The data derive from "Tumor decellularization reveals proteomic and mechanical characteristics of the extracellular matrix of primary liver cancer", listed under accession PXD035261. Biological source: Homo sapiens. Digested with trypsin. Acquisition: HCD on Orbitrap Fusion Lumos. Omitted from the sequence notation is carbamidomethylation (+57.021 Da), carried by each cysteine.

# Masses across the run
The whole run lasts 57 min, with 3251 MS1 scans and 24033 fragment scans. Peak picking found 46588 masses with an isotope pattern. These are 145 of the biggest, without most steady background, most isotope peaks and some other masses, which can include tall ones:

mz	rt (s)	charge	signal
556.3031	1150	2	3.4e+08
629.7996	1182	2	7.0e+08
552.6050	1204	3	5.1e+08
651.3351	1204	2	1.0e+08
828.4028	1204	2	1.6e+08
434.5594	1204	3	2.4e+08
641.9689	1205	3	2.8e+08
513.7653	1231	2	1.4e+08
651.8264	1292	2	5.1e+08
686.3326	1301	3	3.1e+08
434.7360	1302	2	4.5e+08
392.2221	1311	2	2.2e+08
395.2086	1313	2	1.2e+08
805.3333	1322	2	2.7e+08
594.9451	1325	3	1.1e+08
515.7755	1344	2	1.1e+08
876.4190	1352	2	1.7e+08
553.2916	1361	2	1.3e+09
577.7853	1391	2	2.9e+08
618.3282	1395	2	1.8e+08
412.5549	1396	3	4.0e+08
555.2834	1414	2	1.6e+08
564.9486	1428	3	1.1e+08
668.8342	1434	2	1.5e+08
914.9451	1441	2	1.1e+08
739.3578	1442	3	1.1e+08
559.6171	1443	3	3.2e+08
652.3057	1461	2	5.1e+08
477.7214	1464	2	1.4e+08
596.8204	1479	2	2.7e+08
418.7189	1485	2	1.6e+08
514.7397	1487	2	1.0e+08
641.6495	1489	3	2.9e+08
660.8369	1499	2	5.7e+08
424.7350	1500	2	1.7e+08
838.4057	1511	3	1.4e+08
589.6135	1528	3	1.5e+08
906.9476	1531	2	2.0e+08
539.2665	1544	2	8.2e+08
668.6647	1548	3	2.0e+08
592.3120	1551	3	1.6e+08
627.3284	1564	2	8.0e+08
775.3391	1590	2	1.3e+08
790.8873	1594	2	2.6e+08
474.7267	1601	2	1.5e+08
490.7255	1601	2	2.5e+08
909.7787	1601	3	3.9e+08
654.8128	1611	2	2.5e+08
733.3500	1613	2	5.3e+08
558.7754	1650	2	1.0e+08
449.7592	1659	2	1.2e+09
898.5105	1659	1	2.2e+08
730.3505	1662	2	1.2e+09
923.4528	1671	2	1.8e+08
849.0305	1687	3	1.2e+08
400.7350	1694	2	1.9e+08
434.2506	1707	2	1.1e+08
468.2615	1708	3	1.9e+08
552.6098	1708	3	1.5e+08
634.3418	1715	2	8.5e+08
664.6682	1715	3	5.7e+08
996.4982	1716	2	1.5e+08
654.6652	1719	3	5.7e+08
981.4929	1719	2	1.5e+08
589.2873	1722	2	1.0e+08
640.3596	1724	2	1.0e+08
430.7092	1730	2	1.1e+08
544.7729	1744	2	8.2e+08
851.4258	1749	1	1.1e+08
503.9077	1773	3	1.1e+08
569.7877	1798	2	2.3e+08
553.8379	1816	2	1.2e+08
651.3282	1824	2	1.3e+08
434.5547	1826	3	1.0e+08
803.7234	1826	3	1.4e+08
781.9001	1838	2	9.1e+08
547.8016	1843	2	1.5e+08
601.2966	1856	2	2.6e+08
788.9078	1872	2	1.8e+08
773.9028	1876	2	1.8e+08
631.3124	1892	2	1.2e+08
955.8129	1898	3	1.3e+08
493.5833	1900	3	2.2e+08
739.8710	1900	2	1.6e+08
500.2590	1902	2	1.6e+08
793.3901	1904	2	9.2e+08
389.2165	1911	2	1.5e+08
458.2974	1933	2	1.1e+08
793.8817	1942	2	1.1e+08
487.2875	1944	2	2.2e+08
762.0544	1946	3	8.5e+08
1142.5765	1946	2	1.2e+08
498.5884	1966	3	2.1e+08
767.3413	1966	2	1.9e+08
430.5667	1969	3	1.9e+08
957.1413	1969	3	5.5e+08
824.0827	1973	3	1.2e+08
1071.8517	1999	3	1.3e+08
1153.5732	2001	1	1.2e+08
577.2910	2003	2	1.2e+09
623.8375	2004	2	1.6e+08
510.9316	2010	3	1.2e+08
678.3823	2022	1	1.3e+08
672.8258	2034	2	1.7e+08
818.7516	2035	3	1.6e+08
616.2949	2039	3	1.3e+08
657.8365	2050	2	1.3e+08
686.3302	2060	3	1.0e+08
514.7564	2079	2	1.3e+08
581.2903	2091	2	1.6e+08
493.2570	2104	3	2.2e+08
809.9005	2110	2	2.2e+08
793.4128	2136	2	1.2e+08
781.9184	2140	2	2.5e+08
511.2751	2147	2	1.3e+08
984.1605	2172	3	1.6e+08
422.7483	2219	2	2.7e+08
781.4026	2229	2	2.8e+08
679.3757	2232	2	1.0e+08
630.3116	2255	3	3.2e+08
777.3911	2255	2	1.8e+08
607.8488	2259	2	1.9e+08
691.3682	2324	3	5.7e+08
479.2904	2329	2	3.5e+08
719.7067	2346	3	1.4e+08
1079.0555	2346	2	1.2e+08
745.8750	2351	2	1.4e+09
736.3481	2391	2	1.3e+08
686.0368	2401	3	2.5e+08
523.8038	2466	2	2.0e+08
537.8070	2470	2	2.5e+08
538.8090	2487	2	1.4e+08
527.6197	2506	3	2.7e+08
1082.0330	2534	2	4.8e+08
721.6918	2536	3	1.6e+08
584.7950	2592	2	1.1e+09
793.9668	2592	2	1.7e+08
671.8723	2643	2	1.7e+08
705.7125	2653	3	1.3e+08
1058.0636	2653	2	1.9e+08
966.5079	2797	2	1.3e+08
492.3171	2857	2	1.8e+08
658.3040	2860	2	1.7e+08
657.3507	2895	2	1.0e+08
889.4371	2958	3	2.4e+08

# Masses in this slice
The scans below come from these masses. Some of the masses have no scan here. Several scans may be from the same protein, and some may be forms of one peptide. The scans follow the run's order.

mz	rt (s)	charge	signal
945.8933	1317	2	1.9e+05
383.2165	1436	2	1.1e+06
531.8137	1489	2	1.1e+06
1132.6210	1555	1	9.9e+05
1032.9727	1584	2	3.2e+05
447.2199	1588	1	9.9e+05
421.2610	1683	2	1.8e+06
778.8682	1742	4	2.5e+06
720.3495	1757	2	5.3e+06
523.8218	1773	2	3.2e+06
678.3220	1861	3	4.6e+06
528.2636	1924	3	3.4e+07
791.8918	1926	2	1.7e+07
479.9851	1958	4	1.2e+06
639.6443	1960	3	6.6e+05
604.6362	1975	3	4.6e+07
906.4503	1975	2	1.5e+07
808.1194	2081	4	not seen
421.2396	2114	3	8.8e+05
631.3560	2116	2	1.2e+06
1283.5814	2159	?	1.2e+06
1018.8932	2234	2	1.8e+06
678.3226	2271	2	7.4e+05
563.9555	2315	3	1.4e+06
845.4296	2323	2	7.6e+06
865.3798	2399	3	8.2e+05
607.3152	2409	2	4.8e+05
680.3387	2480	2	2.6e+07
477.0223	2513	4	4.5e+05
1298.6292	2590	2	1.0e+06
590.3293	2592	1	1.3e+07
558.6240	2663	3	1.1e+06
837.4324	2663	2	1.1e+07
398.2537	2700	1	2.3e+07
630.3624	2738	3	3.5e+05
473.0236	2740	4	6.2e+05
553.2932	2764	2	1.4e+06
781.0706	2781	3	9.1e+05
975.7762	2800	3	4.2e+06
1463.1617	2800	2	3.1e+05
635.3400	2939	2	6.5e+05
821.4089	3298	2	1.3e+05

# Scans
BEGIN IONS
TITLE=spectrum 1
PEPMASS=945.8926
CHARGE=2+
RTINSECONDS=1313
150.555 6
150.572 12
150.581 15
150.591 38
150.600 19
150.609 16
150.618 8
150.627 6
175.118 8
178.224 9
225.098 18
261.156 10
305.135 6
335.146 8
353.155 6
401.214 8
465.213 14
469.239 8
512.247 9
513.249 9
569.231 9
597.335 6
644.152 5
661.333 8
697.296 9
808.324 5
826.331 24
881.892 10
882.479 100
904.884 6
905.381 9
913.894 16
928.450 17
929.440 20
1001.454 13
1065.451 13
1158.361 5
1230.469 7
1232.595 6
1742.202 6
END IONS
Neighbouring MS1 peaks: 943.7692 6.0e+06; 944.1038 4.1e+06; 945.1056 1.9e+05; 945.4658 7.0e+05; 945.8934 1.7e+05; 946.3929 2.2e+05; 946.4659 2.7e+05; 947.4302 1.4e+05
ID: HSQTDQEPM[Oxidation]CPVGM[Oxidation]NK - high, 99%
Protein: Collagen alpha-2(IV) chain (COL4A2, P08572)
Fragment ions: 225.098 [b(2)], 261.156 [y(2)], 335.146 [b(3)-H2O], 353.155 [b(3)], 401.214 [y(4)-CH4SO], 465.213 [y(4)], 569.231 [b(5)], 597.335 [y(6)-CH4SO], 661.333 [y(6)], 697.296 [b(6)], 808.324 [b(7)-H2O], 826.331 [b(7)], 905.381 [b(8)-H2O], 913.894 [precursor-CH4SO 2+], 1001.454 [y(9)-CH4SO], 1065.451 [y(9)]

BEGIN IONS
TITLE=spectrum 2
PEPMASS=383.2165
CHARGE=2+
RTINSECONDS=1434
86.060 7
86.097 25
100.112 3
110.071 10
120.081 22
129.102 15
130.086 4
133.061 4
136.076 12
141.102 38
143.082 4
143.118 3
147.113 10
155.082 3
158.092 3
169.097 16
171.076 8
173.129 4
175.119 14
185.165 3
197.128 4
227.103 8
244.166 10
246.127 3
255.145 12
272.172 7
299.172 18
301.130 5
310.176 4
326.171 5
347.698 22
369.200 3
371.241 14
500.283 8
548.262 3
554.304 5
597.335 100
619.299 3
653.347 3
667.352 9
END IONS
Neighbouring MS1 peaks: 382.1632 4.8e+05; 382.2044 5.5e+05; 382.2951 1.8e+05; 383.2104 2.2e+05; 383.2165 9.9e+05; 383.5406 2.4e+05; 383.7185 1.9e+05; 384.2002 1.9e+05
ID: APPEVPR - high, 99%
Protein: Aldo-keto reductase family 1 member C4 (AKR1C4, P17516) (or a close relative)
Fragment ions: 141.102 [a(2)], 158.092 [y(1)-NH3], 169.097 [b(2)], 175.119 [y(1)], 197.128 [int. VP], 227.103 [int. PE], 255.145 [y(2)-NH3], 272.172 [y(2)], 299.172 [y(5) 2+], 326.171 [int. PEV], 347.698 [y(6) 2+], 371.241 [y(3)], 500.283 [y(4)], 597.335 [y(5)]

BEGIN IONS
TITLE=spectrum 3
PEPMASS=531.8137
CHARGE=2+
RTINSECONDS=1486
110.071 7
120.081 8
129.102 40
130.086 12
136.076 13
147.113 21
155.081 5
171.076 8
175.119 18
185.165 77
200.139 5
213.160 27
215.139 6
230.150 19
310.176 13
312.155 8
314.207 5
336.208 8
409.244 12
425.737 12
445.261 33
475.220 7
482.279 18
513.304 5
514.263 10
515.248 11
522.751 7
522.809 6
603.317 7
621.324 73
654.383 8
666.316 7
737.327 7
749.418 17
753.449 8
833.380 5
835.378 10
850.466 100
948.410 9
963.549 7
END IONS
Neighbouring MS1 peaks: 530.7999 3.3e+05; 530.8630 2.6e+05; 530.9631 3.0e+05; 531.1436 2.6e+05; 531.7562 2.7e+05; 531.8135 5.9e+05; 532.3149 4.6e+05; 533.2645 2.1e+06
ID: VITKPDVYK - high, 99%
Protein: Nascent polypeptide-associated complex subunit alpha (NACA, Q13765) (or a close relative)
Fragment ions: 129.102 [y(1)-H2O], 130.086 [y(1)-NH3], 136.076 [immonium Y], 147.113 [y(1)], 185.165 [a(2)], 213.160 [b(2)], 215.139 [int. IT], 230.150 [int. TK], 310.176 [y(2)], 312.155 [int. PDV], 314.207 [b(3)], 409.244 [y(3)], 425.737 [y(7) 2+], 475.220 [int. PDVY], 482.279 [y(8) 2+], 522.809 [precursor-H2O 2+], 603.317 [y(5)-H2O], 621.324 [y(5)], 654.383 [b(6)], 749.418 [y(6)], 753.449 [b(7)], 850.466 [y(7)], 963.549 [y(8)]

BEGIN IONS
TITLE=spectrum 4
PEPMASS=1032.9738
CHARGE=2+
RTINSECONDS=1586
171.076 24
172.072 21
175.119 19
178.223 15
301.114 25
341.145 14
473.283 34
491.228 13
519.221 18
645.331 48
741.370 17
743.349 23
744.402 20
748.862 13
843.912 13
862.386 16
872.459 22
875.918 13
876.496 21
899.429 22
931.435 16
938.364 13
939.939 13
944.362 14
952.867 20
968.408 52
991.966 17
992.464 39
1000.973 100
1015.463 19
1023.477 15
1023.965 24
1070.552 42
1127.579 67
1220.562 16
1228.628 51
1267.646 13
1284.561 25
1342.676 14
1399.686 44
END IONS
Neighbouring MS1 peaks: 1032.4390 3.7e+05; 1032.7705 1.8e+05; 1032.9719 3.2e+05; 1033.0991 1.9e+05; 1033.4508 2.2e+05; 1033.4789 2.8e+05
ID: GEQGFM[Oxidation]GNTGPTGAVGDRGP[Oxidation]K - medium, 70%; something unlisted - very low, 30%
Protein: Collagen alpha-2(IV) chain (COL4A2, P08572), if the peptide is right
Fragment ions: 171.076 [int. GP[Oxidation]], 172.072 [int. GN], 473.283 [y(4)], 491.228 [a(5)], 519.221 [b(5)], 645.331 [y(6)], 744.402 [y(7)], 843.912 [y(18)-CH4SO 2+], 872.459 [y(9)], 875.918 [y(18) 2+], 931.435 [y(19)-NH3 2+], 938.364 [b(9)], 939.939 [y(19) 2+], 1000.973 [precursor-CH4SO 2+], 1023.965 [precursor-H2O 2+], 1070.552 [y(11)], 1127.579 [y(12)], 1228.628 [y(13)], 1342.676 [y(14)], 1399.686 [y(15)]

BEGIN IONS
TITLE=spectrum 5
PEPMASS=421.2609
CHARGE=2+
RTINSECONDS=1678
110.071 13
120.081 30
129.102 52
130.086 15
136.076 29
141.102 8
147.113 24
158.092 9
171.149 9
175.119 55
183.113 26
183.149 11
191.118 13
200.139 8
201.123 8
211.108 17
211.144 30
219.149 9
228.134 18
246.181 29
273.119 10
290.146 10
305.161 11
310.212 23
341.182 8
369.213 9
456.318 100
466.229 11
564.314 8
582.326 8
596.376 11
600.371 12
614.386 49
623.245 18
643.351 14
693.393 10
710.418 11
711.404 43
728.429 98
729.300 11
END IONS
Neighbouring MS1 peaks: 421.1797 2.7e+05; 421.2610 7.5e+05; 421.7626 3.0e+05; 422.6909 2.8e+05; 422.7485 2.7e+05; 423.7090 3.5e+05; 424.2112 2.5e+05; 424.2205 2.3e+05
ID: INGTPLVK - high, 99%
Protein: Serum amyloid P-component (APCS, P02743)
Fragment ions: 129.102 [y(1)-H2O], 130.086 [y(1)-NH3], 147.113 [y(1)], 183.149 [int. PL-CO], 200.139 [a(2)], 211.108 [b(2)-NH3], 211.144 [int. PL], 228.134 [b(2)], 246.181 [y(2)], 273.119 [int. NGT], 310.212 [int. PLV], 369.213 [int. GTPL], 456.318 [y(4)], 466.229 [b(5)-NH3], 596.376 [y(6)-H2O], 614.386 [y(6)], 710.418 [y(7)-H2O], 711.404 [y(7)-NH3], 728.429 [y(7)]

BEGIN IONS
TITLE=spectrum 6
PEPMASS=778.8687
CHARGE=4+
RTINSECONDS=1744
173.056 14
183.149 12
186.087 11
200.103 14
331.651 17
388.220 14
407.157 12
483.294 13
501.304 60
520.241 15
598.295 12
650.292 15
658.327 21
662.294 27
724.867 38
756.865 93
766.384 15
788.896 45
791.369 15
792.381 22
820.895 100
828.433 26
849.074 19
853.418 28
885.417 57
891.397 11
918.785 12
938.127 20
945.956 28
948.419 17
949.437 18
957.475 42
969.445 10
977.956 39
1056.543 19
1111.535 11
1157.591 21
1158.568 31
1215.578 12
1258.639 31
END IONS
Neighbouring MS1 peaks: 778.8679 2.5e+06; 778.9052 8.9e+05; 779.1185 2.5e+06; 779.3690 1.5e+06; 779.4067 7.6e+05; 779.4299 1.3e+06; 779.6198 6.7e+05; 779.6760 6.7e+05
ID: GDEGPIGHQGPIGQEGAPGRP[Oxidation]GSP[Oxidation]GLP[Oxidation]GM[Oxidation]P[Oxidation]GR - very low, 10%; GDEGPIGHQGPIGQEGAP[Oxidation]GRP[Oxidation]GSPGLP[Oxidation]GM[Oxidation]P[Oxidation]GR - very low, 10%; GDEGPIGHQGPIGQEGAP[Oxidation]GRPGSP[Oxidation]GLP[Oxidation]GM[Oxidation]P[Oxidation]GR - very low, 10%; something unlisted - medium, 70%
Protein: Collagen alpha-2(IV) chain (COL4A2, P08572), if the peptide is right
Fragment ions under the best match: 173.056 [b(2)], 186.087 [int. QG], 331.651 [y(6) 2+], 598.295 [y(6)-CH4SO], 662.294 [y(6)], 724.867 [y(15)-CH4SO 2+], 756.865 [y(15) 2+], 788.896 [y(17)-CH4SO 2+], 792.381 [y(16) 2+], 820.895 [y(17) 2+], 853.418 [y(18)-CH4SO 2+], 885.417 [y(18) 2+], 891.397 [b(9)], 918.785 [y(28) 3+], 945.956 [y(20)-CH4SO 2+], 948.419 [b(10)], 949.437 [y(19) 2+], 969.445 [y(20)-NH3 2+], 977.956 [y(20) 2+], 1111.535 [y(23) 2+], 1215.578 [b(13)]

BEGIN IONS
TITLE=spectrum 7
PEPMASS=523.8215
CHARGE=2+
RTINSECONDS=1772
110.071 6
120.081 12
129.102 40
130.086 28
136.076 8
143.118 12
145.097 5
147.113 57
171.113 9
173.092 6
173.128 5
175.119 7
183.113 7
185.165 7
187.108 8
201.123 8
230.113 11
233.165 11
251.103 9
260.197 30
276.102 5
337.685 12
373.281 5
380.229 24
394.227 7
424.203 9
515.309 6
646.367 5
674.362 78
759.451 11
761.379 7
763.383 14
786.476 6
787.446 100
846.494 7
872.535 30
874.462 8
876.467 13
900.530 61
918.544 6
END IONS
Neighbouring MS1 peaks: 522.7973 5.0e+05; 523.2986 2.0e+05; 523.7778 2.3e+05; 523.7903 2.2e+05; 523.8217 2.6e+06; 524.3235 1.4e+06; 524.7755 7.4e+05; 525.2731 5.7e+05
ID: FIRQEIIK - fairly high, 95%
Protein: Collagen alpha-1(XVI) chain (COL16A1, Q07092)
Fragment ions: 120.081 [immonium F], 129.102 [y(1)-H2O], 130.086 [y(1)-NH3], 147.113 [y(1)], 233.165 [a(2)], 260.197 [y(2)], 337.685 [b(5) 2+], 373.281 [y(3)], 394.227 [b(6) 2+], 515.309 [precursor-NH3 2+], 646.367 [a(5)], 674.362 [b(5)], 759.451 [a(6)], 786.476 [y(6)], 787.446 [b(6)], 872.535 [a(7)], 900.530 [b(7)]

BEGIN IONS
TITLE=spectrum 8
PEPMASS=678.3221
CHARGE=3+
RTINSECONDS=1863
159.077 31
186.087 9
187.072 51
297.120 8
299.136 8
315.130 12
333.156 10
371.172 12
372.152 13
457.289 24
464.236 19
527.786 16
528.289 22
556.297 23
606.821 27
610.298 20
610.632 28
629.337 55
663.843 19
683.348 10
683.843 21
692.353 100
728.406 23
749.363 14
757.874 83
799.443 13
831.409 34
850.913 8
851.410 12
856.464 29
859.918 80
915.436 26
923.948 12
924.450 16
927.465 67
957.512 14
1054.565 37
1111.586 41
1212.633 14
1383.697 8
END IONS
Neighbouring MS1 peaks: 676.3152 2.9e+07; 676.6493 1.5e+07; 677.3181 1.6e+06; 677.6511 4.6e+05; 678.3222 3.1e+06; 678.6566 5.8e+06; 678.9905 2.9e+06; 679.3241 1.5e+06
ID: GEQGFMGNTGPTGAVGDRGPK - high, 99%
Protein: Collagen alpha-2(IV) chain (COL4A2, P08572)
Fragment ions: 159.077 [a(2)], 186.087 [int. QG], 187.072 [b(2)], 297.120 [b(3)-H2O], 315.130 [b(3)], 333.156 [int. QGF], 372.152 [b(4)], 457.289 [y(4)], 527.786 [y(11) 2+], 556.297 [y(12) 2+], 606.821 [y(13) 2+], 629.337 [y(6)], 663.843 [y(14) 2+], 683.348 [y(15)-H2O 2+], 683.843 [y(15)-NH3 2+], 692.353 [y(15) 2+], 728.406 [y(7)], 749.363 [y(16)-NH3 2+], 757.874 [y(16) 2+], 799.443 [y(8)], 831.409 [y(17) 2+], 850.913 [y(18)-H2O 2+], 851.410 [y(18)-NH3 2+], 856.464 [y(9)], 859.918 [y(18) 2+], 915.436 [y(19)-NH3 2+], 923.948 [y(19) 2+], 924.450 [y(19) 2+ M+1], 957.512 [y(10)], 1054.565 [y(11)], 1111.586 [y(12)], 1212.633 [y(13)], 1383.697 [y(15)]

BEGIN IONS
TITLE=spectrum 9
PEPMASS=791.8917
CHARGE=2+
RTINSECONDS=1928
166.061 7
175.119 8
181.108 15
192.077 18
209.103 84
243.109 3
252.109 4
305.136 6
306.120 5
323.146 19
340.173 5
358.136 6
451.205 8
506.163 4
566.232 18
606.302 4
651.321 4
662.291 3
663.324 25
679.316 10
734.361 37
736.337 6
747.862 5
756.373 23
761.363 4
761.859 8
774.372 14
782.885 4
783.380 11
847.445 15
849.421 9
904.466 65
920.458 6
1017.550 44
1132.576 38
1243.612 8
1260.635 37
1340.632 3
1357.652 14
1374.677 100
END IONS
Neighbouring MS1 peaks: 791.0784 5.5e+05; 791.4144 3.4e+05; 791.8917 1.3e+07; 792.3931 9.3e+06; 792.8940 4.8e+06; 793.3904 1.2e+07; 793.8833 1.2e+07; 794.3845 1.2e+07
ID: AHNQDLGLAGSCLAR - high, 99%
Protein: Collagen alpha-2(IV) chain (COL4A2, P08572)
Fragment ions: 175.119 [y(1)], 181.108 [a(2)], 209.103 [b(2)], 243.109 [int. NQ], 252.109 [int. HN], 305.136 [b(3)-H2O], 306.120 [b(3)-NH3], 323.146 [b(3)], 358.136 [int. NQD], 451.205 [b(4)], 566.232 [b(5)], 606.302 [y(5)], 651.321 [a(6)], 662.291 [b(6)-NH3], 663.324 [y(6)], 679.316 [b(6)], 734.361 [y(7)], 736.337 [b(7)], 747.862 [y(14)-NH3 2+], 756.373 [y(14) 2+], 782.885 [precursor-H2O 2+], 783.380 [precursor-NH3 2+], 847.445 [y(8)], 849.421 [b(8)], 904.466 [y(9)], 920.458 [b(9)], 1017.550 [y(10)], 1132.576 [y(11)], 1243.612 [y(12)-NH3], 1260.635 [y(12)], 1357.652 [y(13)-NH3], 1374.677 [y(13)]

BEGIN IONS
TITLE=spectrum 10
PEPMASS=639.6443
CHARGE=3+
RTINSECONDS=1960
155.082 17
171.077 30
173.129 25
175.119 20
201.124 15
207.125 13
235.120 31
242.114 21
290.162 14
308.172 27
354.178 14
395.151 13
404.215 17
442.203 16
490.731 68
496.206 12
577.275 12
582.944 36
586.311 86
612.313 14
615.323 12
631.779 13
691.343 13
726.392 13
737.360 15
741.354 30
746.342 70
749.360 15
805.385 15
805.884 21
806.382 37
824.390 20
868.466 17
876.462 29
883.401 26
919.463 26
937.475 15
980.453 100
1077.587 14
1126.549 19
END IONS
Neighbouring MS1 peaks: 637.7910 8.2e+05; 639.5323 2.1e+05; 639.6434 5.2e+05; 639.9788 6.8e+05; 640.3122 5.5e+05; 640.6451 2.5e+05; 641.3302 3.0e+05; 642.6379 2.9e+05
ID: AVHSQDVSIPHCPAGWR - high, 99%
Protein: Collagen alpha-2(IV) chain (COL4A2, P08572)
Fragment ions: 173.129 [int. SI-CO], 175.119 [y(1)], 201.124 [int. SI], 207.125 [int. PH-CO], 235.120 [int. PH], 290.162 [b(3)-H2O], 308.172 [b(3)], 395.151 [int. PHC], 442.203 [y(7) 2+], 490.731 [y(8) 2+], 582.944 [y(15) 3+], 586.311 [y(5)], 737.360 [b(7)], 741.354 [b(14)-H2O 2+], 746.342 [y(6)], 805.385 [y(14) 2+], 805.884 [y(14) 2+ M+1], 806.382 [b(8)-H2O], 824.390 [b(8)], 883.401 [y(7)], 919.463 [b(9)-H2O], 937.475 [b(9)], 980.453 [y(8)]

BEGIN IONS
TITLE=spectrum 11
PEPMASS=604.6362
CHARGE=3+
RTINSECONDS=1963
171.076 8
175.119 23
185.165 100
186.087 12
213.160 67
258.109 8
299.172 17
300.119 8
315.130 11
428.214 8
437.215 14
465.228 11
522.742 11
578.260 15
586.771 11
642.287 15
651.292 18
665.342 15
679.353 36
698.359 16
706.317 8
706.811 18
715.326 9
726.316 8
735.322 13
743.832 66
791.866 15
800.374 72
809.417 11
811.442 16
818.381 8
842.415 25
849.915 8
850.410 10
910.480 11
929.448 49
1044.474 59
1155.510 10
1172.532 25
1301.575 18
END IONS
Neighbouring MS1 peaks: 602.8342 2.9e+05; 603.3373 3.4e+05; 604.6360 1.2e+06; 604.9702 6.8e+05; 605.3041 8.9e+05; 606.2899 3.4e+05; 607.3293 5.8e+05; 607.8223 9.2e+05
ID: IVLGQEQDSYGGKFDR - high, 99%
Protein: Serum amyloid P-component (APCS, P02743)
Fragment ions: 175.119 [y(1)], 185.165 [a(2)], 186.087 [int. GQ], 213.160 [b(2)], 258.109 [int. QE], 299.172 [int. LGQ], 315.130 [int. GQE], 428.214 [int. LGQE], 437.215 [y(3)], 465.228 [y(8) 2+], 522.742 [y(9) 2+], 578.260 [y(10)-NH3 2+], 586.771 [y(10) 2+], 642.287 [y(11)-H2O 2+], 651.292 [y(11) 2+], 679.353 [y(6)], 706.317 [y(12)-H2O 2+], 706.811 [y(12)-NH3 2+], 715.326 [y(12) 2+], 735.322 [y(13)-NH3 2+], 743.832 [y(13) 2+], 791.866 [y(14)-NH3 2+], 800.374 [y(14) 2+], 842.415 [y(7)], 849.915 [y(15) 2+], 850.410 [y(15) 2+ M+1], 929.448 [y(8)], 1044.474 [y(9)], 1155.510 [y(10)-NH3], 1172.532 [y(10)], 1301.575 [y(11)]

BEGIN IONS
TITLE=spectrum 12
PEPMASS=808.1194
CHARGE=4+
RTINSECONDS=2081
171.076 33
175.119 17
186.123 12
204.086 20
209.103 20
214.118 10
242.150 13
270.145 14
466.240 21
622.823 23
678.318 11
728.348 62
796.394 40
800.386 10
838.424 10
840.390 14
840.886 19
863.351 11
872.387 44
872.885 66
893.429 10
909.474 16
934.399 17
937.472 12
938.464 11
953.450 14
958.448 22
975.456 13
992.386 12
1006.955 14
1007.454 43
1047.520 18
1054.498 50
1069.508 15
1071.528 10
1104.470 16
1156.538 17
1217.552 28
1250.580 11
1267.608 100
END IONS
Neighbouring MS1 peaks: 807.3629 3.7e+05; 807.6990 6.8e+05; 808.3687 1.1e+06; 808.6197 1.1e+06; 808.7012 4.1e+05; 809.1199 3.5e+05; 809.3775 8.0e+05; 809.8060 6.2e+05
ID: GHP[Oxidation]GAP[Oxidation]GPSGSP[Oxidation]GLP[Oxidation]GVP[Oxidation]GSMGDM[Oxidation]VNYDEIKR - very low, 25%; something unlisted - medium, 75%
Protein: Collagen alpha-1(XVI) chain (COL16A1, Q07092), if the peptide is right
Fragment ions: 175.119 [y(1)], 270.145 [int. P[Oxidation]GV], 678.318 [y(11) 2+], 934.399 [b(11)], 937.472 [y(7)], 1006.955 [y(18) 2+], 1054.498 [y(19)-H2O 2+], 1104.470 [b(13)], 1217.552 [b(14)]

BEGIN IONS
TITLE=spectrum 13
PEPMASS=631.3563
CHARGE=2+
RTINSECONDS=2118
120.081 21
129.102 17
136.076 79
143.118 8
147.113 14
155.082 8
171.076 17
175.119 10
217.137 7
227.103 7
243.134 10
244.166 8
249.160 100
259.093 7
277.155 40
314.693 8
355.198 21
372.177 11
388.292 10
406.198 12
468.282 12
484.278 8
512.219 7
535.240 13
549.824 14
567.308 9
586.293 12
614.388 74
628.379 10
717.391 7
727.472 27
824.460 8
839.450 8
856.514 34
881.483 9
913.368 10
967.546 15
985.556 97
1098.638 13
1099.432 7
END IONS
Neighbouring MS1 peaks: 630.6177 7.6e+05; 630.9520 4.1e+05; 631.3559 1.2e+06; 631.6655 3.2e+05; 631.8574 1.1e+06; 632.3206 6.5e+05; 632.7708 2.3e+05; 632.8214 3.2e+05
ID: YLEELPEKLK - high, 99%
Protein: Glutathione S-transferase Mu 1 (GSTM1, P09488) (or a close relative)
Fragment ions: 129.102 [y(1)-H2O], 136.076 [immonium Y], 147.113 [y(1)], 227.103 [int. PE], 243.134 [int. LE], 249.160 [a(2)], 259.093 [int. EE], 277.155 [b(2)], 355.198 [int. PEK], 372.177 [int. LEE], 388.292 [y(3)], 406.198 [b(3)], 468.282 [int. LPEK], 484.278 [y(8)-H2O 2+], 535.240 [b(4)], 549.824 [y(9) 2+], 614.388 [y(5)], 727.472 [y(6)], 856.514 [y(7)], 967.546 [y(8)-H2O], 985.556 [y(8)], 1098.638 [y(9)]

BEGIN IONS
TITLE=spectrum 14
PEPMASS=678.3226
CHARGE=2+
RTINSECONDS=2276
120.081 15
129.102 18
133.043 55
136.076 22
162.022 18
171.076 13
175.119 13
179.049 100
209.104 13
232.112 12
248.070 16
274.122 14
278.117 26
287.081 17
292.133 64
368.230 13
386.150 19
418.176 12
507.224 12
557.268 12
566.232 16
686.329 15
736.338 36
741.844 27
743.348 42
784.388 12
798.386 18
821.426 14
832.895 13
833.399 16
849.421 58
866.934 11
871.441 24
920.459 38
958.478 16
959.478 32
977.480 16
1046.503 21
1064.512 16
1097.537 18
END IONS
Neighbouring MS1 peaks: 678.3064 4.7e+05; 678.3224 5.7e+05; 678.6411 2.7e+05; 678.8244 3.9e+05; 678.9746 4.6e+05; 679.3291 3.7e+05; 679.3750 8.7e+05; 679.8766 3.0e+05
Relative to scan 9, this peptide measures about 227.14 Da lighter. Shared peaks include that scan's b(2), b(5), b(7), b(8) and b(9). Shifted by that mass: scan 9's y(7) to 507.224 (y(5) here).
ID: AHNQDLGLAGSCL - high, 99%
Protein: Collagen alpha-2(IV) chain (COL4A2, P08572) (or a close relative)
Fragment ions: 133.043 [immonium C(cam)], 209.104 [b(2)], 274.122 [y(2)-H2O], 292.133 [y(2)], 418.176 [y(4)-H2O], 507.224 [y(5)], 566.232 [b(5)], 736.338 [b(7)], 821.426 [a(8)], 849.421 [b(8)], 920.459 [b(9)], 959.478 [b(10)-H2O], 977.480 [b(10)], 1046.503 [b(11)-H2O], 1064.512 [b(11)]

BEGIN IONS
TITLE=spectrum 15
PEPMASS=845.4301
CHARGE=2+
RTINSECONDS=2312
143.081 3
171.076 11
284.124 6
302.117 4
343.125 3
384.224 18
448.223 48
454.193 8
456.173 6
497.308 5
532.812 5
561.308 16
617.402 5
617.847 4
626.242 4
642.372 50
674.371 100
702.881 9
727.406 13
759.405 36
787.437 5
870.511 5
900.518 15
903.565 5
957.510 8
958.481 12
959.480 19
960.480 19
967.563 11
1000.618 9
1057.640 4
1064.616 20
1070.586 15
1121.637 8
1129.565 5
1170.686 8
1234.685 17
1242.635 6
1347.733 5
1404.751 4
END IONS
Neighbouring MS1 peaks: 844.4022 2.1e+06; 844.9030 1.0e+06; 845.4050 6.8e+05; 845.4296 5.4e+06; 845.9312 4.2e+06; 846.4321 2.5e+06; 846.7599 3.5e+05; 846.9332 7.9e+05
ID: GDP[Oxidation]GP[Oxidation]P[Oxidation]GPPPVILP[Oxidation]GMK - medium, 75%; GDP[Oxidation]GP[Oxidation]P[Oxidation]GPPPVILPGM[Oxidation]K - very low, 15%
Protein: Collagen alpha-2(IV) chain (COL4A2, P08572)
Fragment ions under the best match: 143.081 [int. P[Oxidation]G-CO], 171.076 [int. P[Oxidation]G], 284.124 [int. P[Oxidation]GP[Oxidation]], 302.117 [int. P[Oxidation]GM], 343.125 [b(4)], 448.223 [y(4)], 454.193 [int. P[Oxidation]GP[Oxidation]P[Oxidation]G], 456.173 [b(5)], 532.812 [y(10) 2+], 561.308 [y(5)], 617.402 [int. PPPVIL], 617.847 [y(12) 2+], 626.242 [b(7)], 674.371 [y(13) 2+], 702.881 [y(14) 2+], 759.405 [y(15) 2+], 870.511 [y(8)], 967.563 [y(9)], 1064.616 [y(10)], 1121.637 [y(11)], 1234.685 [y(12)], 1242.635 [b(13)], 1347.733 [y(13)], 1404.751 [y(14)]

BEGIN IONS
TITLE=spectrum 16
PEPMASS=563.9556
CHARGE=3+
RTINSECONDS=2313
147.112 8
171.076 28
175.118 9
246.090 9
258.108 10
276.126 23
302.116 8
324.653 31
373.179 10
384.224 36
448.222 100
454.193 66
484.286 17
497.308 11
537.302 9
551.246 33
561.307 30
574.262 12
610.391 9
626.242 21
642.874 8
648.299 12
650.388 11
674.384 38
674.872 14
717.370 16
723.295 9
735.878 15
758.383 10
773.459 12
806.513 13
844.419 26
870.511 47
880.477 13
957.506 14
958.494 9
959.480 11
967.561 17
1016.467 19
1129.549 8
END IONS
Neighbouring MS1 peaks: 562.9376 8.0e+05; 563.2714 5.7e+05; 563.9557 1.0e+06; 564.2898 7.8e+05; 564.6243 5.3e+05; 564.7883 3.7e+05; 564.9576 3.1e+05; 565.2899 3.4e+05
ID: GDP[Oxidation]GP[Oxidation]P[Oxidation]GPPPVILP[Oxidation]GMK - low, 55%; GDP[Oxidation]GP[Oxidation]P[Oxidation]GPPPVILPGM[Oxidation]K - very low, 10%; GDP[Oxidation]GPP[Oxidation]GP[Oxidation]PPVILP[Oxidation]GMK - very low, 5%; something unlisted - very low, 30%
Protein: Collagen alpha-2(IV) chain (COL4A2, P08572), if the peptide is right
Fragment ions under the best match: 147.112 [y(1)], 171.076 [int. P[Oxidation]G], 258.108 [a(3)], 302.116 [int. P[Oxidation]GM], 448.222 [y(4)], 454.193 [int. P[Oxidation]GP[Oxidation]P[Oxidation]G], 484.286 [y(9) 2+], 551.246 [int. P[Oxidation]GP[Oxidation]P[Oxidation]GP], 561.307 [y(5)], 626.242 [b(7)], 674.384 [y(6)], 723.295 [b(8)], 773.459 [y(7)], 870.511 [y(8)], 967.561 [y(9)], 1016.467 [b(11)], 1129.549 [b(12)]

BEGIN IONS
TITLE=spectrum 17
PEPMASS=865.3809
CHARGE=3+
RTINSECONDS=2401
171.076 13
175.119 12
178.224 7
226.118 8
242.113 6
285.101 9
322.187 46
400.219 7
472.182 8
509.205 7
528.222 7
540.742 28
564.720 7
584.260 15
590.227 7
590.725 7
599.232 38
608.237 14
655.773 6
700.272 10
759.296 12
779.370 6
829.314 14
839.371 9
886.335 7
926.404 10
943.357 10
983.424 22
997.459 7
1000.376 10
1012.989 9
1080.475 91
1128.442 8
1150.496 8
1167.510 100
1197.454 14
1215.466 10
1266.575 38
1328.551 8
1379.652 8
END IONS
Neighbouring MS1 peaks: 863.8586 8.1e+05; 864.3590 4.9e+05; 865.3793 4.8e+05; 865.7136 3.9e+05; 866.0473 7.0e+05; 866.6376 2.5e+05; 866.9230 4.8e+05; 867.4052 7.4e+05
ID: M[Oxidation]HTAAGDEGGGQSLVSPGSCLEDFR - medium, 75%; MH[Oxidation]TAAGDEGGGQSLVSPGSCLEDFR - very low, 20%
Protein: Collagen alpha-2(IV) chain (COL4A2, P08572)
Fragment ions under the best match: 175.119 [y(1)], 242.113 [int. SPG], 285.101 [b(2)], 322.187 [y(2)], 472.182 [b(10) 2+], 528.222 [b(5)], 540.742 [y(9) 2+], 564.720 [b(12) 2+], 584.260 [y(10) 2+], 599.232 [b(13)-H2O 2+], 608.237 [b(13) 2+], 655.773 [b(14)-H2O 2+], 700.272 [b(7)], 829.314 [b(8)], 839.371 [y(6)], 886.335 [b(9)], 926.404 [y(7)], 943.357 [b(10)], 983.424 [y(8)], 1000.376 [b(11)], 1080.475 [y(9)], 1128.442 [b(12)], 1167.510 [y(10)], 1197.454 [b(13)-H2O], 1215.466 [b(13)], 1266.575 [y(11)], 1328.551 [b(14)], 1379.652 [y(12)]

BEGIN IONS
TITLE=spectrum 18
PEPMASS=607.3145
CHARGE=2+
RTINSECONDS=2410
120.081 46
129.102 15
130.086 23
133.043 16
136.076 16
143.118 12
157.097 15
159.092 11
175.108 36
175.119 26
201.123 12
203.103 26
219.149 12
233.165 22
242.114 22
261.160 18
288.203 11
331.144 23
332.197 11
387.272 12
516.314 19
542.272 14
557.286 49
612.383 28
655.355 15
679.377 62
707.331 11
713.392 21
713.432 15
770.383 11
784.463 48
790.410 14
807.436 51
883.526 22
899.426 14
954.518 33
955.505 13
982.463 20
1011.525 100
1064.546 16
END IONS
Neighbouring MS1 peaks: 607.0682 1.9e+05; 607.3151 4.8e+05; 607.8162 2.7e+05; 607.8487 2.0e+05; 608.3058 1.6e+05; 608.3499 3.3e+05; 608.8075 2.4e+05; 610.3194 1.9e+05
ID: TTGFQYELVR - high, 98%
Protein: Meteorin-like protein (METRNL, Q641Q3)
Fragment ions: 120.081 [immonium F], 136.076 [immonium Y], 175.108 [a(2)], 175.119 [y(1)], 203.103 [b(2)], 242.114 [b(3)-H2O], 387.272 [y(3)], 516.314 [y(4)], 679.377 [y(5)], 790.410 [y(6)-NH3], 807.436 [y(6)], 1011.525 [y(8)]
Probably mixed in: GLCVATPVQLR, charge 2, m/z 607.34; its peaks: 288.203 [y(2)], 331.144 [b(3)], 612.383 [y(5)], 713.432 [y(6)], 784.463 [y(7)]

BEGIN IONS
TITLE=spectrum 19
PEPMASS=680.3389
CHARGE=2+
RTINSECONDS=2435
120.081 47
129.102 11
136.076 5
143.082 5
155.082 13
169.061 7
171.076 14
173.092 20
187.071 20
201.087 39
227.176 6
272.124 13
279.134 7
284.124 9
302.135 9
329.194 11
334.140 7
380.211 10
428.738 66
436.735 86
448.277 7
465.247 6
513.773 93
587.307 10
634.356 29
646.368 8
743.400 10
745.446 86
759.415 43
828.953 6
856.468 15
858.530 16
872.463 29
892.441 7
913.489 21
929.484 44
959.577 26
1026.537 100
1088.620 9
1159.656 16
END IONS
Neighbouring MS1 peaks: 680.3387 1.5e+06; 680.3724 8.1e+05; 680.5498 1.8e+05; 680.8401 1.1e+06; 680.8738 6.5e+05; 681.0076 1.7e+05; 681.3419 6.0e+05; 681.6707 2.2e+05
ID: EGFP[Oxidation]GPP[Oxidation]GFIGPR - low, 50%; EGFPGP[Oxidation]P[Oxidation]GFIGPR - very low, 25%; something unlisted - very low, 25%
Protein: Collagen alpha-2(IV) chain (COL4A2, P08572), if the peptide is right
Fragment ions under the best match: 120.081 [immonium F], 143.082 [int. P[Oxidation]G-CO], 155.082 [int. GP], 169.061 [b(2)-H2O], 171.076 [int. P[Oxidation]G], 187.071 [b(2)], 329.194 [y(3)], 334.140 [b(3)], 380.211 [y(7) 2+], 428.738 [y(8) 2+], 513.773 [y(10) 2+], 587.307 [y(11) 2+], 646.368 [y(6)], 759.415 [y(7)], 856.468 [y(8)], 913.489 [y(9)], 1026.537 [y(10)]

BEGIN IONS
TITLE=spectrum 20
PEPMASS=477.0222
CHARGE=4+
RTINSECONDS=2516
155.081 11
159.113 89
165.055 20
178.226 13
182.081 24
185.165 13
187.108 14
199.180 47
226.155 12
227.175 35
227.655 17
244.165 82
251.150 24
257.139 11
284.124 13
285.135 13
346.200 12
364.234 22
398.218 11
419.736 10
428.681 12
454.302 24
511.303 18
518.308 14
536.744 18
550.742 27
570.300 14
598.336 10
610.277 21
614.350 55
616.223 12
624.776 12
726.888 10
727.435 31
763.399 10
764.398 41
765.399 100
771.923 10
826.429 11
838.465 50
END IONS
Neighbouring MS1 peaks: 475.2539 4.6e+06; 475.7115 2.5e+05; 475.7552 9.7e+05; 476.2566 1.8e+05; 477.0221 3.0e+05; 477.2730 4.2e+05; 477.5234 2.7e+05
ID: LLHFPM[Oxidation]ALKPGETPLPK - medium, 65%; LLHFP[Oxidation]MALKPGETPLPK - very low, 25%
Protein: Aldo-keto reductase family 1 member C4 (AKR1C4, P17516)
Fragment ions under the best match: 199.180 [a(2)], 226.155 [y(2)-H2O], 227.175 [b(2)], 227.655 [y(4) 2+], 244.165 [y(2)], 284.124 [int. PGE], 364.234 [b(3)], 398.218 [int. LHF], 419.736 [y(8) 2+], 454.302 [y(4)], 511.303 [b(4)], 826.429 [b(7)], 838.465 [y(8)]

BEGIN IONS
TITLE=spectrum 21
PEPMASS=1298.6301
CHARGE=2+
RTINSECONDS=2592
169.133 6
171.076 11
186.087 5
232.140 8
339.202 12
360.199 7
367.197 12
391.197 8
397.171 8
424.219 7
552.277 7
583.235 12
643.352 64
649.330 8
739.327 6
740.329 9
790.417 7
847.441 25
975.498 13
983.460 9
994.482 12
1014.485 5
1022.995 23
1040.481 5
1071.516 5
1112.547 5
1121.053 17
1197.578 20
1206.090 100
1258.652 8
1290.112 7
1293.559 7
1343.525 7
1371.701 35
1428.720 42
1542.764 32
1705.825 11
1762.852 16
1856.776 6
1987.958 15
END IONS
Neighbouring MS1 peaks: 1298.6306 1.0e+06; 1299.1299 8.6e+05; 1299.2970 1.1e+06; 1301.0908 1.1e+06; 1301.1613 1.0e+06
ID: GQP[Oxidation]GPVGPQGYNGP[Oxidation]P[Oxidation]GLQGFP[Oxidation]GLQGR - medium, 75%; something unlisted - very low, 25%
Protein: Collagen alpha-2(IV) chain (COL4A2, P08572), if the peptide is right
Fragment ions: 171.076 [int. P[Oxidation]G], 186.087 [b(2)], 232.140 [y(2)], 360.199 [y(3)], 367.197 [int. P[Oxidation]GPV], 424.219 [int. P[Oxidation]GPVG], 552.277 [b(6)], 643.352 [y(6)], 790.417 [y(7)], 847.441 [y(8)], 975.498 [y(9)], 994.482 [y(19) 2+], 1014.485 [y(20)-NH3 2+], 1022.995 [y(20) 2+], 1112.547 [y(22)-NH3 2+], 1121.053 [y(22) 2+], 1197.578 [y(24)-NH3 2+], 1206.090 [y(24) 2+], 1258.652 [y(12)], 1290.112 [precursor-NH3 2+], 1371.701 [y(13)], 1428.720 [y(14)], 1542.764 [y(15)], 1705.825 [y(16)], 1762.852 [y(17)], 1987.958 [y(19)]

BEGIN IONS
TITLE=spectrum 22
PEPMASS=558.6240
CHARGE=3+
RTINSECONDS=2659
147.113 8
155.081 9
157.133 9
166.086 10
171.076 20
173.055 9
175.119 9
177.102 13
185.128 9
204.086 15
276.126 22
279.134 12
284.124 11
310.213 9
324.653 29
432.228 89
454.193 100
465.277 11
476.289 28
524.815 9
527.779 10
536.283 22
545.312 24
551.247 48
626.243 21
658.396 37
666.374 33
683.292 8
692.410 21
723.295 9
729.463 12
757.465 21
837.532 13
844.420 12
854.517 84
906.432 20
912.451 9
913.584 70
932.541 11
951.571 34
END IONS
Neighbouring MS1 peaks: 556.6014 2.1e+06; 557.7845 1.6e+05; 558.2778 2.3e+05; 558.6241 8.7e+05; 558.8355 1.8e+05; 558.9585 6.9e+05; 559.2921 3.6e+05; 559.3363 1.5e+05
ID: GDP[Oxidation]GP[Oxidation]P[Oxidation]GPPPVILPGMK - medium, 70%; something unlisted - very low, 30%
Protein: Collagen alpha-2(IV) chain (COL4A2, P08572), if the peptide is right
Fragment ions: 147.113 [y(1)], 155.081 [int. GP], 171.076 [int. P[Oxidation]G], 173.055 [b(2)], 284.124 [int. P[Oxidation]GP[Oxidation]], 310.213 [int. PVI], 432.228 [y(4)], 454.193 [int. P[Oxidation]GP[Oxidation]P[Oxidation]G], 476.289 [y(9) 2+], 524.815 [y(10) 2+], 545.312 [y(5)], 551.247 [int. P[Oxidation]GP[Oxidation]P[Oxidation]GP], 626.243 [b(7)], 658.396 [y(6)], 666.374 [y(13) 2+], 723.295 [b(8)], 757.465 [y(7)], 854.517 [y(8)], 951.571 [y(9)]

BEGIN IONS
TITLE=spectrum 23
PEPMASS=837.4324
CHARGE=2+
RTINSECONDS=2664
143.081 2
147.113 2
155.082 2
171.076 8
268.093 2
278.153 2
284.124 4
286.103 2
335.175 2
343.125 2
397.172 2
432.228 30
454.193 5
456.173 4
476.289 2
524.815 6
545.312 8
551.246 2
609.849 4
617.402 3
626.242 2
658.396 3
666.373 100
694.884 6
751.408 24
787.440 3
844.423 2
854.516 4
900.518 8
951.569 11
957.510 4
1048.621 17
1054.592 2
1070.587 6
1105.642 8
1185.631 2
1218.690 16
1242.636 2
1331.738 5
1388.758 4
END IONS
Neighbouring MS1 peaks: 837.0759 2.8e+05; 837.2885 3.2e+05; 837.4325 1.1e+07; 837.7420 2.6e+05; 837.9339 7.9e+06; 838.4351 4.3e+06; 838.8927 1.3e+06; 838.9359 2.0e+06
ID: GDP[Oxidation]GP[Oxidation]P[Oxidation]GPPPVILPGMK - fairly high, 90%
Protein: Collagen alpha-2(IV) chain (COL4A2, P08572)
Fragment ions: 143.081 [int. P[Oxidation]G-CO], 147.113 [y(1)], 155.082 [int. GP], 171.076 [int. P[Oxidation]G], 268.093 [b(3)-H2O], 278.153 [y(2)], 284.124 [int. P[Oxidation]GP[Oxidation]], 286.103 [b(3)], 335.175 [y(3)], 343.125 [b(4)], 397.172 [int. P[Oxidation]GP[Oxidation]P[Oxidation]], 432.228 [y(4)], 454.193 [int. P[Oxidation]GP[Oxidation]P[Oxidation]G], 456.173 [b(5)], 476.289 [y(9) 2+], 524.815 [y(10) 2+], 545.312 [y(5)], 551.246 [int. P[Oxidation]GP[Oxidation]P[Oxidation]GP], 609.849 [y(12) 2+], 617.402 [int. PPPVIL], 626.242 [b(7)], 658.396 [y(6)], 666.373 [y(13) 2+], 694.884 [y(14) 2+], 751.408 [y(15) 2+], 854.516 [y(8)], 951.569 [y(9)], 1048.621 [y(10)], 1105.642 [y(11)], 1218.690 [y(12)], 1242.636 [b(13)], 1331.738 [y(13)], 1388.758 [y(14)]

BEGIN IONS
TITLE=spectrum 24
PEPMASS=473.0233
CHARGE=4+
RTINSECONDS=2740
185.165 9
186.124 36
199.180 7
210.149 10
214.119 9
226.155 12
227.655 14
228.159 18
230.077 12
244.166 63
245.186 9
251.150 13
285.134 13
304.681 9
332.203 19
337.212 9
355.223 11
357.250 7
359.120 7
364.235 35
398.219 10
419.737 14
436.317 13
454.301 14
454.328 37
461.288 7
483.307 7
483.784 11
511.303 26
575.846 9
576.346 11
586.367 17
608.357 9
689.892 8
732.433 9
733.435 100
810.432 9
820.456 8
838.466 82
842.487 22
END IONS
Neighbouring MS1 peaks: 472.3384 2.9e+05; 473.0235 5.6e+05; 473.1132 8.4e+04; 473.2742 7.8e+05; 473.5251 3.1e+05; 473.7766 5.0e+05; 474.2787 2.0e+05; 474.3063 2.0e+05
ID: LLHFPMALKPGETPLPK - high, 99%
Protein: Aldo-keto reductase family 1 member C4 (AKR1C4, P17516)
Fragment ions: 199.180 [a(2)], 226.155 [y(2)-H2O], 227.655 [y(4) 2+], 244.166 [y(2)], 251.150 [int. LH], 285.134 [int. HF], 304.681 [b(5) 2+], 357.250 [y(3)], 364.235 [b(3)], 398.219 [int. LHF], 419.737 [y(8) 2+], 454.301 [y(4)], 483.307 [a(4)], 483.784 [y(9) 2+], 511.303 [b(4)], 575.846 [y(11) 2+], 576.346 [y(11) 2+ M+1], 608.357 [b(5)], 689.892 [y(13) 2+], 810.432 [b(7)], 820.456 [y(8)-H2O], 838.466 [y(8)]

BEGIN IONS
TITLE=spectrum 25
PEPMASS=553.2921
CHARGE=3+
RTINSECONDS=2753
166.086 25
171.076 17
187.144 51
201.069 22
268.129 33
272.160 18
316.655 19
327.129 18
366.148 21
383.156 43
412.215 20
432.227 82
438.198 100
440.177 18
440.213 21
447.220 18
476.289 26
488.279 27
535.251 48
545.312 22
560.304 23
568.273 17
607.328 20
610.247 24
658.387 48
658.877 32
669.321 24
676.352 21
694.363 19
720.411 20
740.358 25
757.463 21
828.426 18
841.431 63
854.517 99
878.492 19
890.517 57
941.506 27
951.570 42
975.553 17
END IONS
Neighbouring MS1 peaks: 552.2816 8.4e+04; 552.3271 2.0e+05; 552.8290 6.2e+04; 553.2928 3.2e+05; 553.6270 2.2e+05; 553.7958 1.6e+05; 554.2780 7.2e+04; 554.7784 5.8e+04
Compared with scan 23, the neutral mass is about 16.00 Da lighter. Shared peaks include that scan's y(4), y(5), y(8), y(9) and y(9) 2+. Shifted by that mass: scan 23's b(5) to 440.177, b(7) to 610.247.
ID: GDP[Oxidation]GPP[Oxidation]GPPPVILPGMK - low, 50%; GDPGP[Oxidation]P[Oxidation]GPPPVILPGMK - very low, 20%; something unlisted - very low, 30%
Protein: Collagen alpha-2(IV) chain (COL4A2, P08572), if the peptide is right
Fragment ions under the best match: 268.129 [int. P[Oxidation]GP], 383.156 [int. DP[Oxidation]GP], 432.227 [y(4)], 438.198 [int. P[Oxidation]GPP[Oxidation]G], 440.177 [b(5)], 476.289 [y(9) 2+], 535.251 [int. P[Oxidation]GPP[Oxidation]GP], 545.312 [y(5)], 610.247 [b(7)], 757.463 [y(7)], 854.517 [y(8)], 951.570 [y(9)]

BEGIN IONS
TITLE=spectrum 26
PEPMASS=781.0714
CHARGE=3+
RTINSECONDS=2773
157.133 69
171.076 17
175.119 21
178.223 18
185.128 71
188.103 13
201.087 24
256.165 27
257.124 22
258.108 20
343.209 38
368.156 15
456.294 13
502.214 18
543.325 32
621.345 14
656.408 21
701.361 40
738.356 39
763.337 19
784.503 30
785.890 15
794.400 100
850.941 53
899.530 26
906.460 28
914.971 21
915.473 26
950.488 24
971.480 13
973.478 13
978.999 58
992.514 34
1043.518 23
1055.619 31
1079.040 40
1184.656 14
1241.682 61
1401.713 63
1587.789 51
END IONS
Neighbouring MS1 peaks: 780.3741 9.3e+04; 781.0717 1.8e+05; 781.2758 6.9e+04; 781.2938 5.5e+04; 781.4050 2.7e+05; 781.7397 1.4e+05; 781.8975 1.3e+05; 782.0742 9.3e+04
ID: ALAEGAQIWCGEGVDKLSLPAR - high, 99%
Protein: 2-aminomuconic semialdehyde dehydrogenase (ALDH8A1, Q9H2A2)
Fragment ions: 157.133 [a(2)], 175.119 [y(1)], 185.128 [b(2)], 201.087 [int. AE], 256.165 [b(3)], 257.124 [int. GAQ], 258.108 [int. AEG], 343.209 [y(3)], 456.294 [y(4)], 543.325 [y(5)], 621.345 [y(12) 2+], 656.408 [y(6)], 701.361 [y(13) 2+], 784.503 [y(7)], 785.890 [y(14)-NH3 2+], 794.400 [y(14) 2+], 850.941 [y(15) 2+], 899.530 [y(8)], 906.460 [y(16)-NH3 2+], 914.971 [y(16) 2+], 915.473 [y(16) 2+ M+1], 950.488 [y(17) 2+], 978.999 [y(18) 2+], 1043.518 [y(19) 2+], 1055.619 [y(10)], 1079.040 [y(20) 2+], 1184.656 [y(11)], 1241.682 [y(12)], 1401.713 [y(13)], 1587.789 [y(14)]

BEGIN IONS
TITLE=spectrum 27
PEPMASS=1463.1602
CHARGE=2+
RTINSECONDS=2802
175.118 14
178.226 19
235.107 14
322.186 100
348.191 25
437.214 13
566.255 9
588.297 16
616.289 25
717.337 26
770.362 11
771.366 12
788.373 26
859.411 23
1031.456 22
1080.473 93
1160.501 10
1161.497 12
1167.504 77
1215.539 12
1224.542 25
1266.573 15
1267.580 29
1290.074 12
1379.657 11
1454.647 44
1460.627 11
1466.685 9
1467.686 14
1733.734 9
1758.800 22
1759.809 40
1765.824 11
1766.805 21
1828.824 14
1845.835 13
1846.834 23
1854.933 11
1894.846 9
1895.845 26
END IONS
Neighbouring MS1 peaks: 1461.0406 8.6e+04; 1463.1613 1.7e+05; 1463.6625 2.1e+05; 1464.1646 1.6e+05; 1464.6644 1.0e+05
ID: SFLMHTAAGDEGGGQSLVSPGSCLEDFR - high, 99%
Protein: Collagen alpha-2(IV) chain (COL4A2, P08572)
Fragment ions: 175.118 [y(1)], 235.107 [b(2)], 322.186 [y(2)], 348.191 [b(3)], 437.214 [y(3)], 566.255 [y(4)], 588.297 [a(5)], 616.289 [b(5)], 717.337 [b(6)], 770.362 [b(7)-H2O], 788.373 [b(7)], 859.411 [b(8)], 1031.456 [b(10)], 1080.473 [y(9)], 1160.501 [b(11)], 1161.497 [b(11) M+1], 1167.504 [y(10)], 1215.539 [y(24)-NH3 2+], 1266.573 [y(11)], 1379.657 [y(12)], 1454.647 [precursor-NH3 2+], 1466.685 [y(13)], 1467.686 [y(13) M+1], 1758.800 [b(18)], 1759.809 [b(18) M+1], 1765.824 [y(17)], 1828.824 [b(19)-NH3], 1845.835 [b(19)], 1846.834 [b(19) M+1], 1894.846 [y(18)]

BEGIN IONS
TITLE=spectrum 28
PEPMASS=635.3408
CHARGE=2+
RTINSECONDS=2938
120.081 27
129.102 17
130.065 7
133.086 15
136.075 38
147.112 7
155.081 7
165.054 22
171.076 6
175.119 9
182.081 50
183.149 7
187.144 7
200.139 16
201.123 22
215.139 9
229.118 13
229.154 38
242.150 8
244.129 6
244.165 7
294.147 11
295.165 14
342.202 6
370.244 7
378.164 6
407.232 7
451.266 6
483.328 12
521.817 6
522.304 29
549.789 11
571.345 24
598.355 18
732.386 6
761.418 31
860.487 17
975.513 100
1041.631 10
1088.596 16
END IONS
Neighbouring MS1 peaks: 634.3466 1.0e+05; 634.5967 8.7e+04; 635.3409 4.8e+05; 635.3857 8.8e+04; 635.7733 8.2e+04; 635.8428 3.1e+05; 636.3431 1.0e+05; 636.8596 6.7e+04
ID: KLQLDYVDLY - high, 99%
Protein: Aldo-keto reductase family 1 member C4 (AKR1C4, P17516)
Fragment ions: 136.075 [immonium Y], 182.081 [y(1)], 201.123 [int. LD-CO], 229.118 [int. LD], 242.150 [int. LQ], 295.165 [y(2)], 370.244 [b(3)], 378.164 [int. DYV], 483.328 [b(4)], 598.355 [b(5)], 761.418 [b(6)], 860.487 [b(7)], 975.513 [b(8)], 1088.596 [b(9)]

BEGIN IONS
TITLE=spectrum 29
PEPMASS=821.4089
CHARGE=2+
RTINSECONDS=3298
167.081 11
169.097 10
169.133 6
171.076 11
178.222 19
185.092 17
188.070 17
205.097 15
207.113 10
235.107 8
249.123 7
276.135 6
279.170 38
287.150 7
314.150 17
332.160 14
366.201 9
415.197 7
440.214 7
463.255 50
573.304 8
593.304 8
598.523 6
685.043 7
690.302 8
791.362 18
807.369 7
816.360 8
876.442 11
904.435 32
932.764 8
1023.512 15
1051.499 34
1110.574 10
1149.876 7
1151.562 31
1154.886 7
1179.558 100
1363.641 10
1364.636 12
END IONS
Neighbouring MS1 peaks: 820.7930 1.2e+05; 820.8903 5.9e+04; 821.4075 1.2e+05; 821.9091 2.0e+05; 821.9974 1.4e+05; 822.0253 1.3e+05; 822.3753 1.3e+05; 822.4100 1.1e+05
ID: FRCPETLFQPSFI - high, 99%
Protein: Actin, aortic smooth muscle (ACTA2, P62736) (or a close relative)
Fragment ions: 167.081 [int. PS-H2O], 185.092 [int. PS], 207.113 [int. SF-CO], 235.107 [int. SF], 276.135 [int. FQ], 279.170 [y(2)], 287.150 [b(2)-NH3], 314.150 [int. PSF-H2O], 332.160 [int. PSF], 366.201 [y(3)], 463.255 [y(4)], 573.304 [y(5)-H2O], 690.302 [b(5)], 876.442 [a(7)], 904.435 [b(7)], 1023.512 [a(8)], 1051.499 [b(8)], 1151.562 [a(9)], 1179.558 [b(9)], 1363.641 [b(11)], 1364.636 [b(11) M+1]

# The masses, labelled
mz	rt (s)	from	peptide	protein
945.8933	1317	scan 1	HSQTDQEPM[Oxidation]CPVGM[Oxidation]NK	COL4A2
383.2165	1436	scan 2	APPEVPR	AKR1C4 (or a close relative)
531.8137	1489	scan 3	VITKPDVYK	NACA (or a close relative)
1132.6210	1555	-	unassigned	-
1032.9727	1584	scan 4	GEQGFM[Oxidation]GNTGPTGAVGDRGP[Oxidation]K (uncertain)	COL4A2, if the peptide is right
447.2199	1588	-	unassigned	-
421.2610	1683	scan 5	INGTPLVK	APCS
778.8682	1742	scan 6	GDEGPIGHQGPIGQEGAPGRP[Oxidation]GSP[Oxidation]GLP[Oxidation]GM[Oxidation]P[Oxidation]GR (only a guess)	COL4A2, if the peptide is right
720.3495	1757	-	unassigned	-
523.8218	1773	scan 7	FIRQEIIK	COL16A1
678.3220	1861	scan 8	GEQGFMGNTGPTGAVGDRGPK	COL4A2
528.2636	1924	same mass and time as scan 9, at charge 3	AHNQDLGLAGSCLAR	COL4A2
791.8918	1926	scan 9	AHNQDLGLAGSCLAR	COL4A2
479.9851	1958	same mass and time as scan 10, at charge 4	AVHSQDVSIPHCPAGWR	COL4A2
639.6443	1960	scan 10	AVHSQDVSIPHCPAGWR	COL4A2
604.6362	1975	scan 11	IVLGQEQDSYGGKFDR	APCS
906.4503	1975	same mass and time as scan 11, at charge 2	IVLGQEQDSYGGKFDR	APCS
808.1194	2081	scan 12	GHP[Oxidation]GAP[Oxidation]GPSGSP[Oxidation]GLP[Oxidation]GVP[Oxidation]GSMGDM[Oxidation]VNYDEIKR (only a guess)	COL16A1, if the peptide is right
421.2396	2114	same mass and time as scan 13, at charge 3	YLEELPEKLK	GSTM1 (or a close relative)
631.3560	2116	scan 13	YLEELPEKLK	GSTM1 (or a close relative)
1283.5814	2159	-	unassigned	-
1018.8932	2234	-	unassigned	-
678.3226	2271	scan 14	AHNQDLGLAGSCL	COL4A2 (or a close relative)
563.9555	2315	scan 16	GDP[Oxidation]GP[Oxidation]P[Oxidation]GPPPVILP[Oxidation]GMK (uncertain)	COL4A2, if the peptide is right
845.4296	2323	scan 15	GDP[Oxidation]GP[Oxidation]P[Oxidation]GPPPVILP[Oxidation]GMK (site uncertain)	COL4A2
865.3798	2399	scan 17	M[Oxidation]HTAAGDEGGGQSLVSPGSCLEDFR (site uncertain)	COL4A2
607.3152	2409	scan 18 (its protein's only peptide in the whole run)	TTGFQYELVR	METRNL (rests on one peptide)
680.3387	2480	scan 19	EGFP[Oxidation]GPP[Oxidation]GFIGPR (only a guess)	COL4A2, if the peptide is right
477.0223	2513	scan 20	LLHFPM[Oxidation]ALKPGETPLPK (site uncertain)	AKR1C4
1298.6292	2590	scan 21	GQP[Oxidation]GPVGPQGYNGP[Oxidation]P[Oxidation]GLQGFP[Oxidation]GLQGR (uncertain)	COL4A2, if the peptide is right
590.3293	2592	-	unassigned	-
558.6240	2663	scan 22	GDP[Oxidation]GP[Oxidation]P[Oxidation]GPPPVILPGMK (uncertain)	COL4A2, if the peptide is right
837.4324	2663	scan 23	GDP[Oxidation]GP[Oxidation]P[Oxidation]GPPPVILPGMK	COL4A2
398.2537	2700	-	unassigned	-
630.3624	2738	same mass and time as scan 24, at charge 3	LLHFPMALKPGETPLPK	AKR1C4
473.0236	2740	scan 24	LLHFPMALKPGETPLPK	AKR1C4
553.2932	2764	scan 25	GDP[Oxidation]GPP[Oxidation]GPPPVILPGMK (uncertain)	COL4A2, if the peptide is right
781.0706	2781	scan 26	ALAEGAQIWCGEGVDKLSLPAR	ALDH8A1
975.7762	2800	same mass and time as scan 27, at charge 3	SFLMHTAAGDEGGGQSLVSPGSCLEDFR	COL4A2
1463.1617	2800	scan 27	SFLMHTAAGDEGGGQSLVSPGSCLEDFR	COL4A2
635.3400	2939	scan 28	KLQLDYVDLY	AKR1C4
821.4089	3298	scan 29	FRCPETLFQPSFI	ACTA2 (or a close relative)

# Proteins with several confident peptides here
- Scans 1, 8, 9, 10, 14, 15, 17, 23 and 27: 8 peptides of Collagen alpha-2(IV) chain (COL4A2, P08572). These scans cover residues 971-987, 1350-1370, 1495-1510, 1526-1540, 1601-1617 and 1624-1651 of its 1712 residues. 1 of the peptides could also come from a close relative. Scans 4, 6, 16, 19, 21, 22 and 25 may belong here too.
- Scans 2, 20, 24 and 28: 3 peptides of Aldo-keto reductase family 1 member C4 (AKR1C4, P17516). These scans cover residues 25-31 and 105-131 of its 323 residues. 1 of the peptides could also come from a close relative.
- Scans 5 and 11: 2 peptides of Serum amyloid P-component (APCS, P02743). These scans cover residues 128-135 and 150-165 of its 223 residues.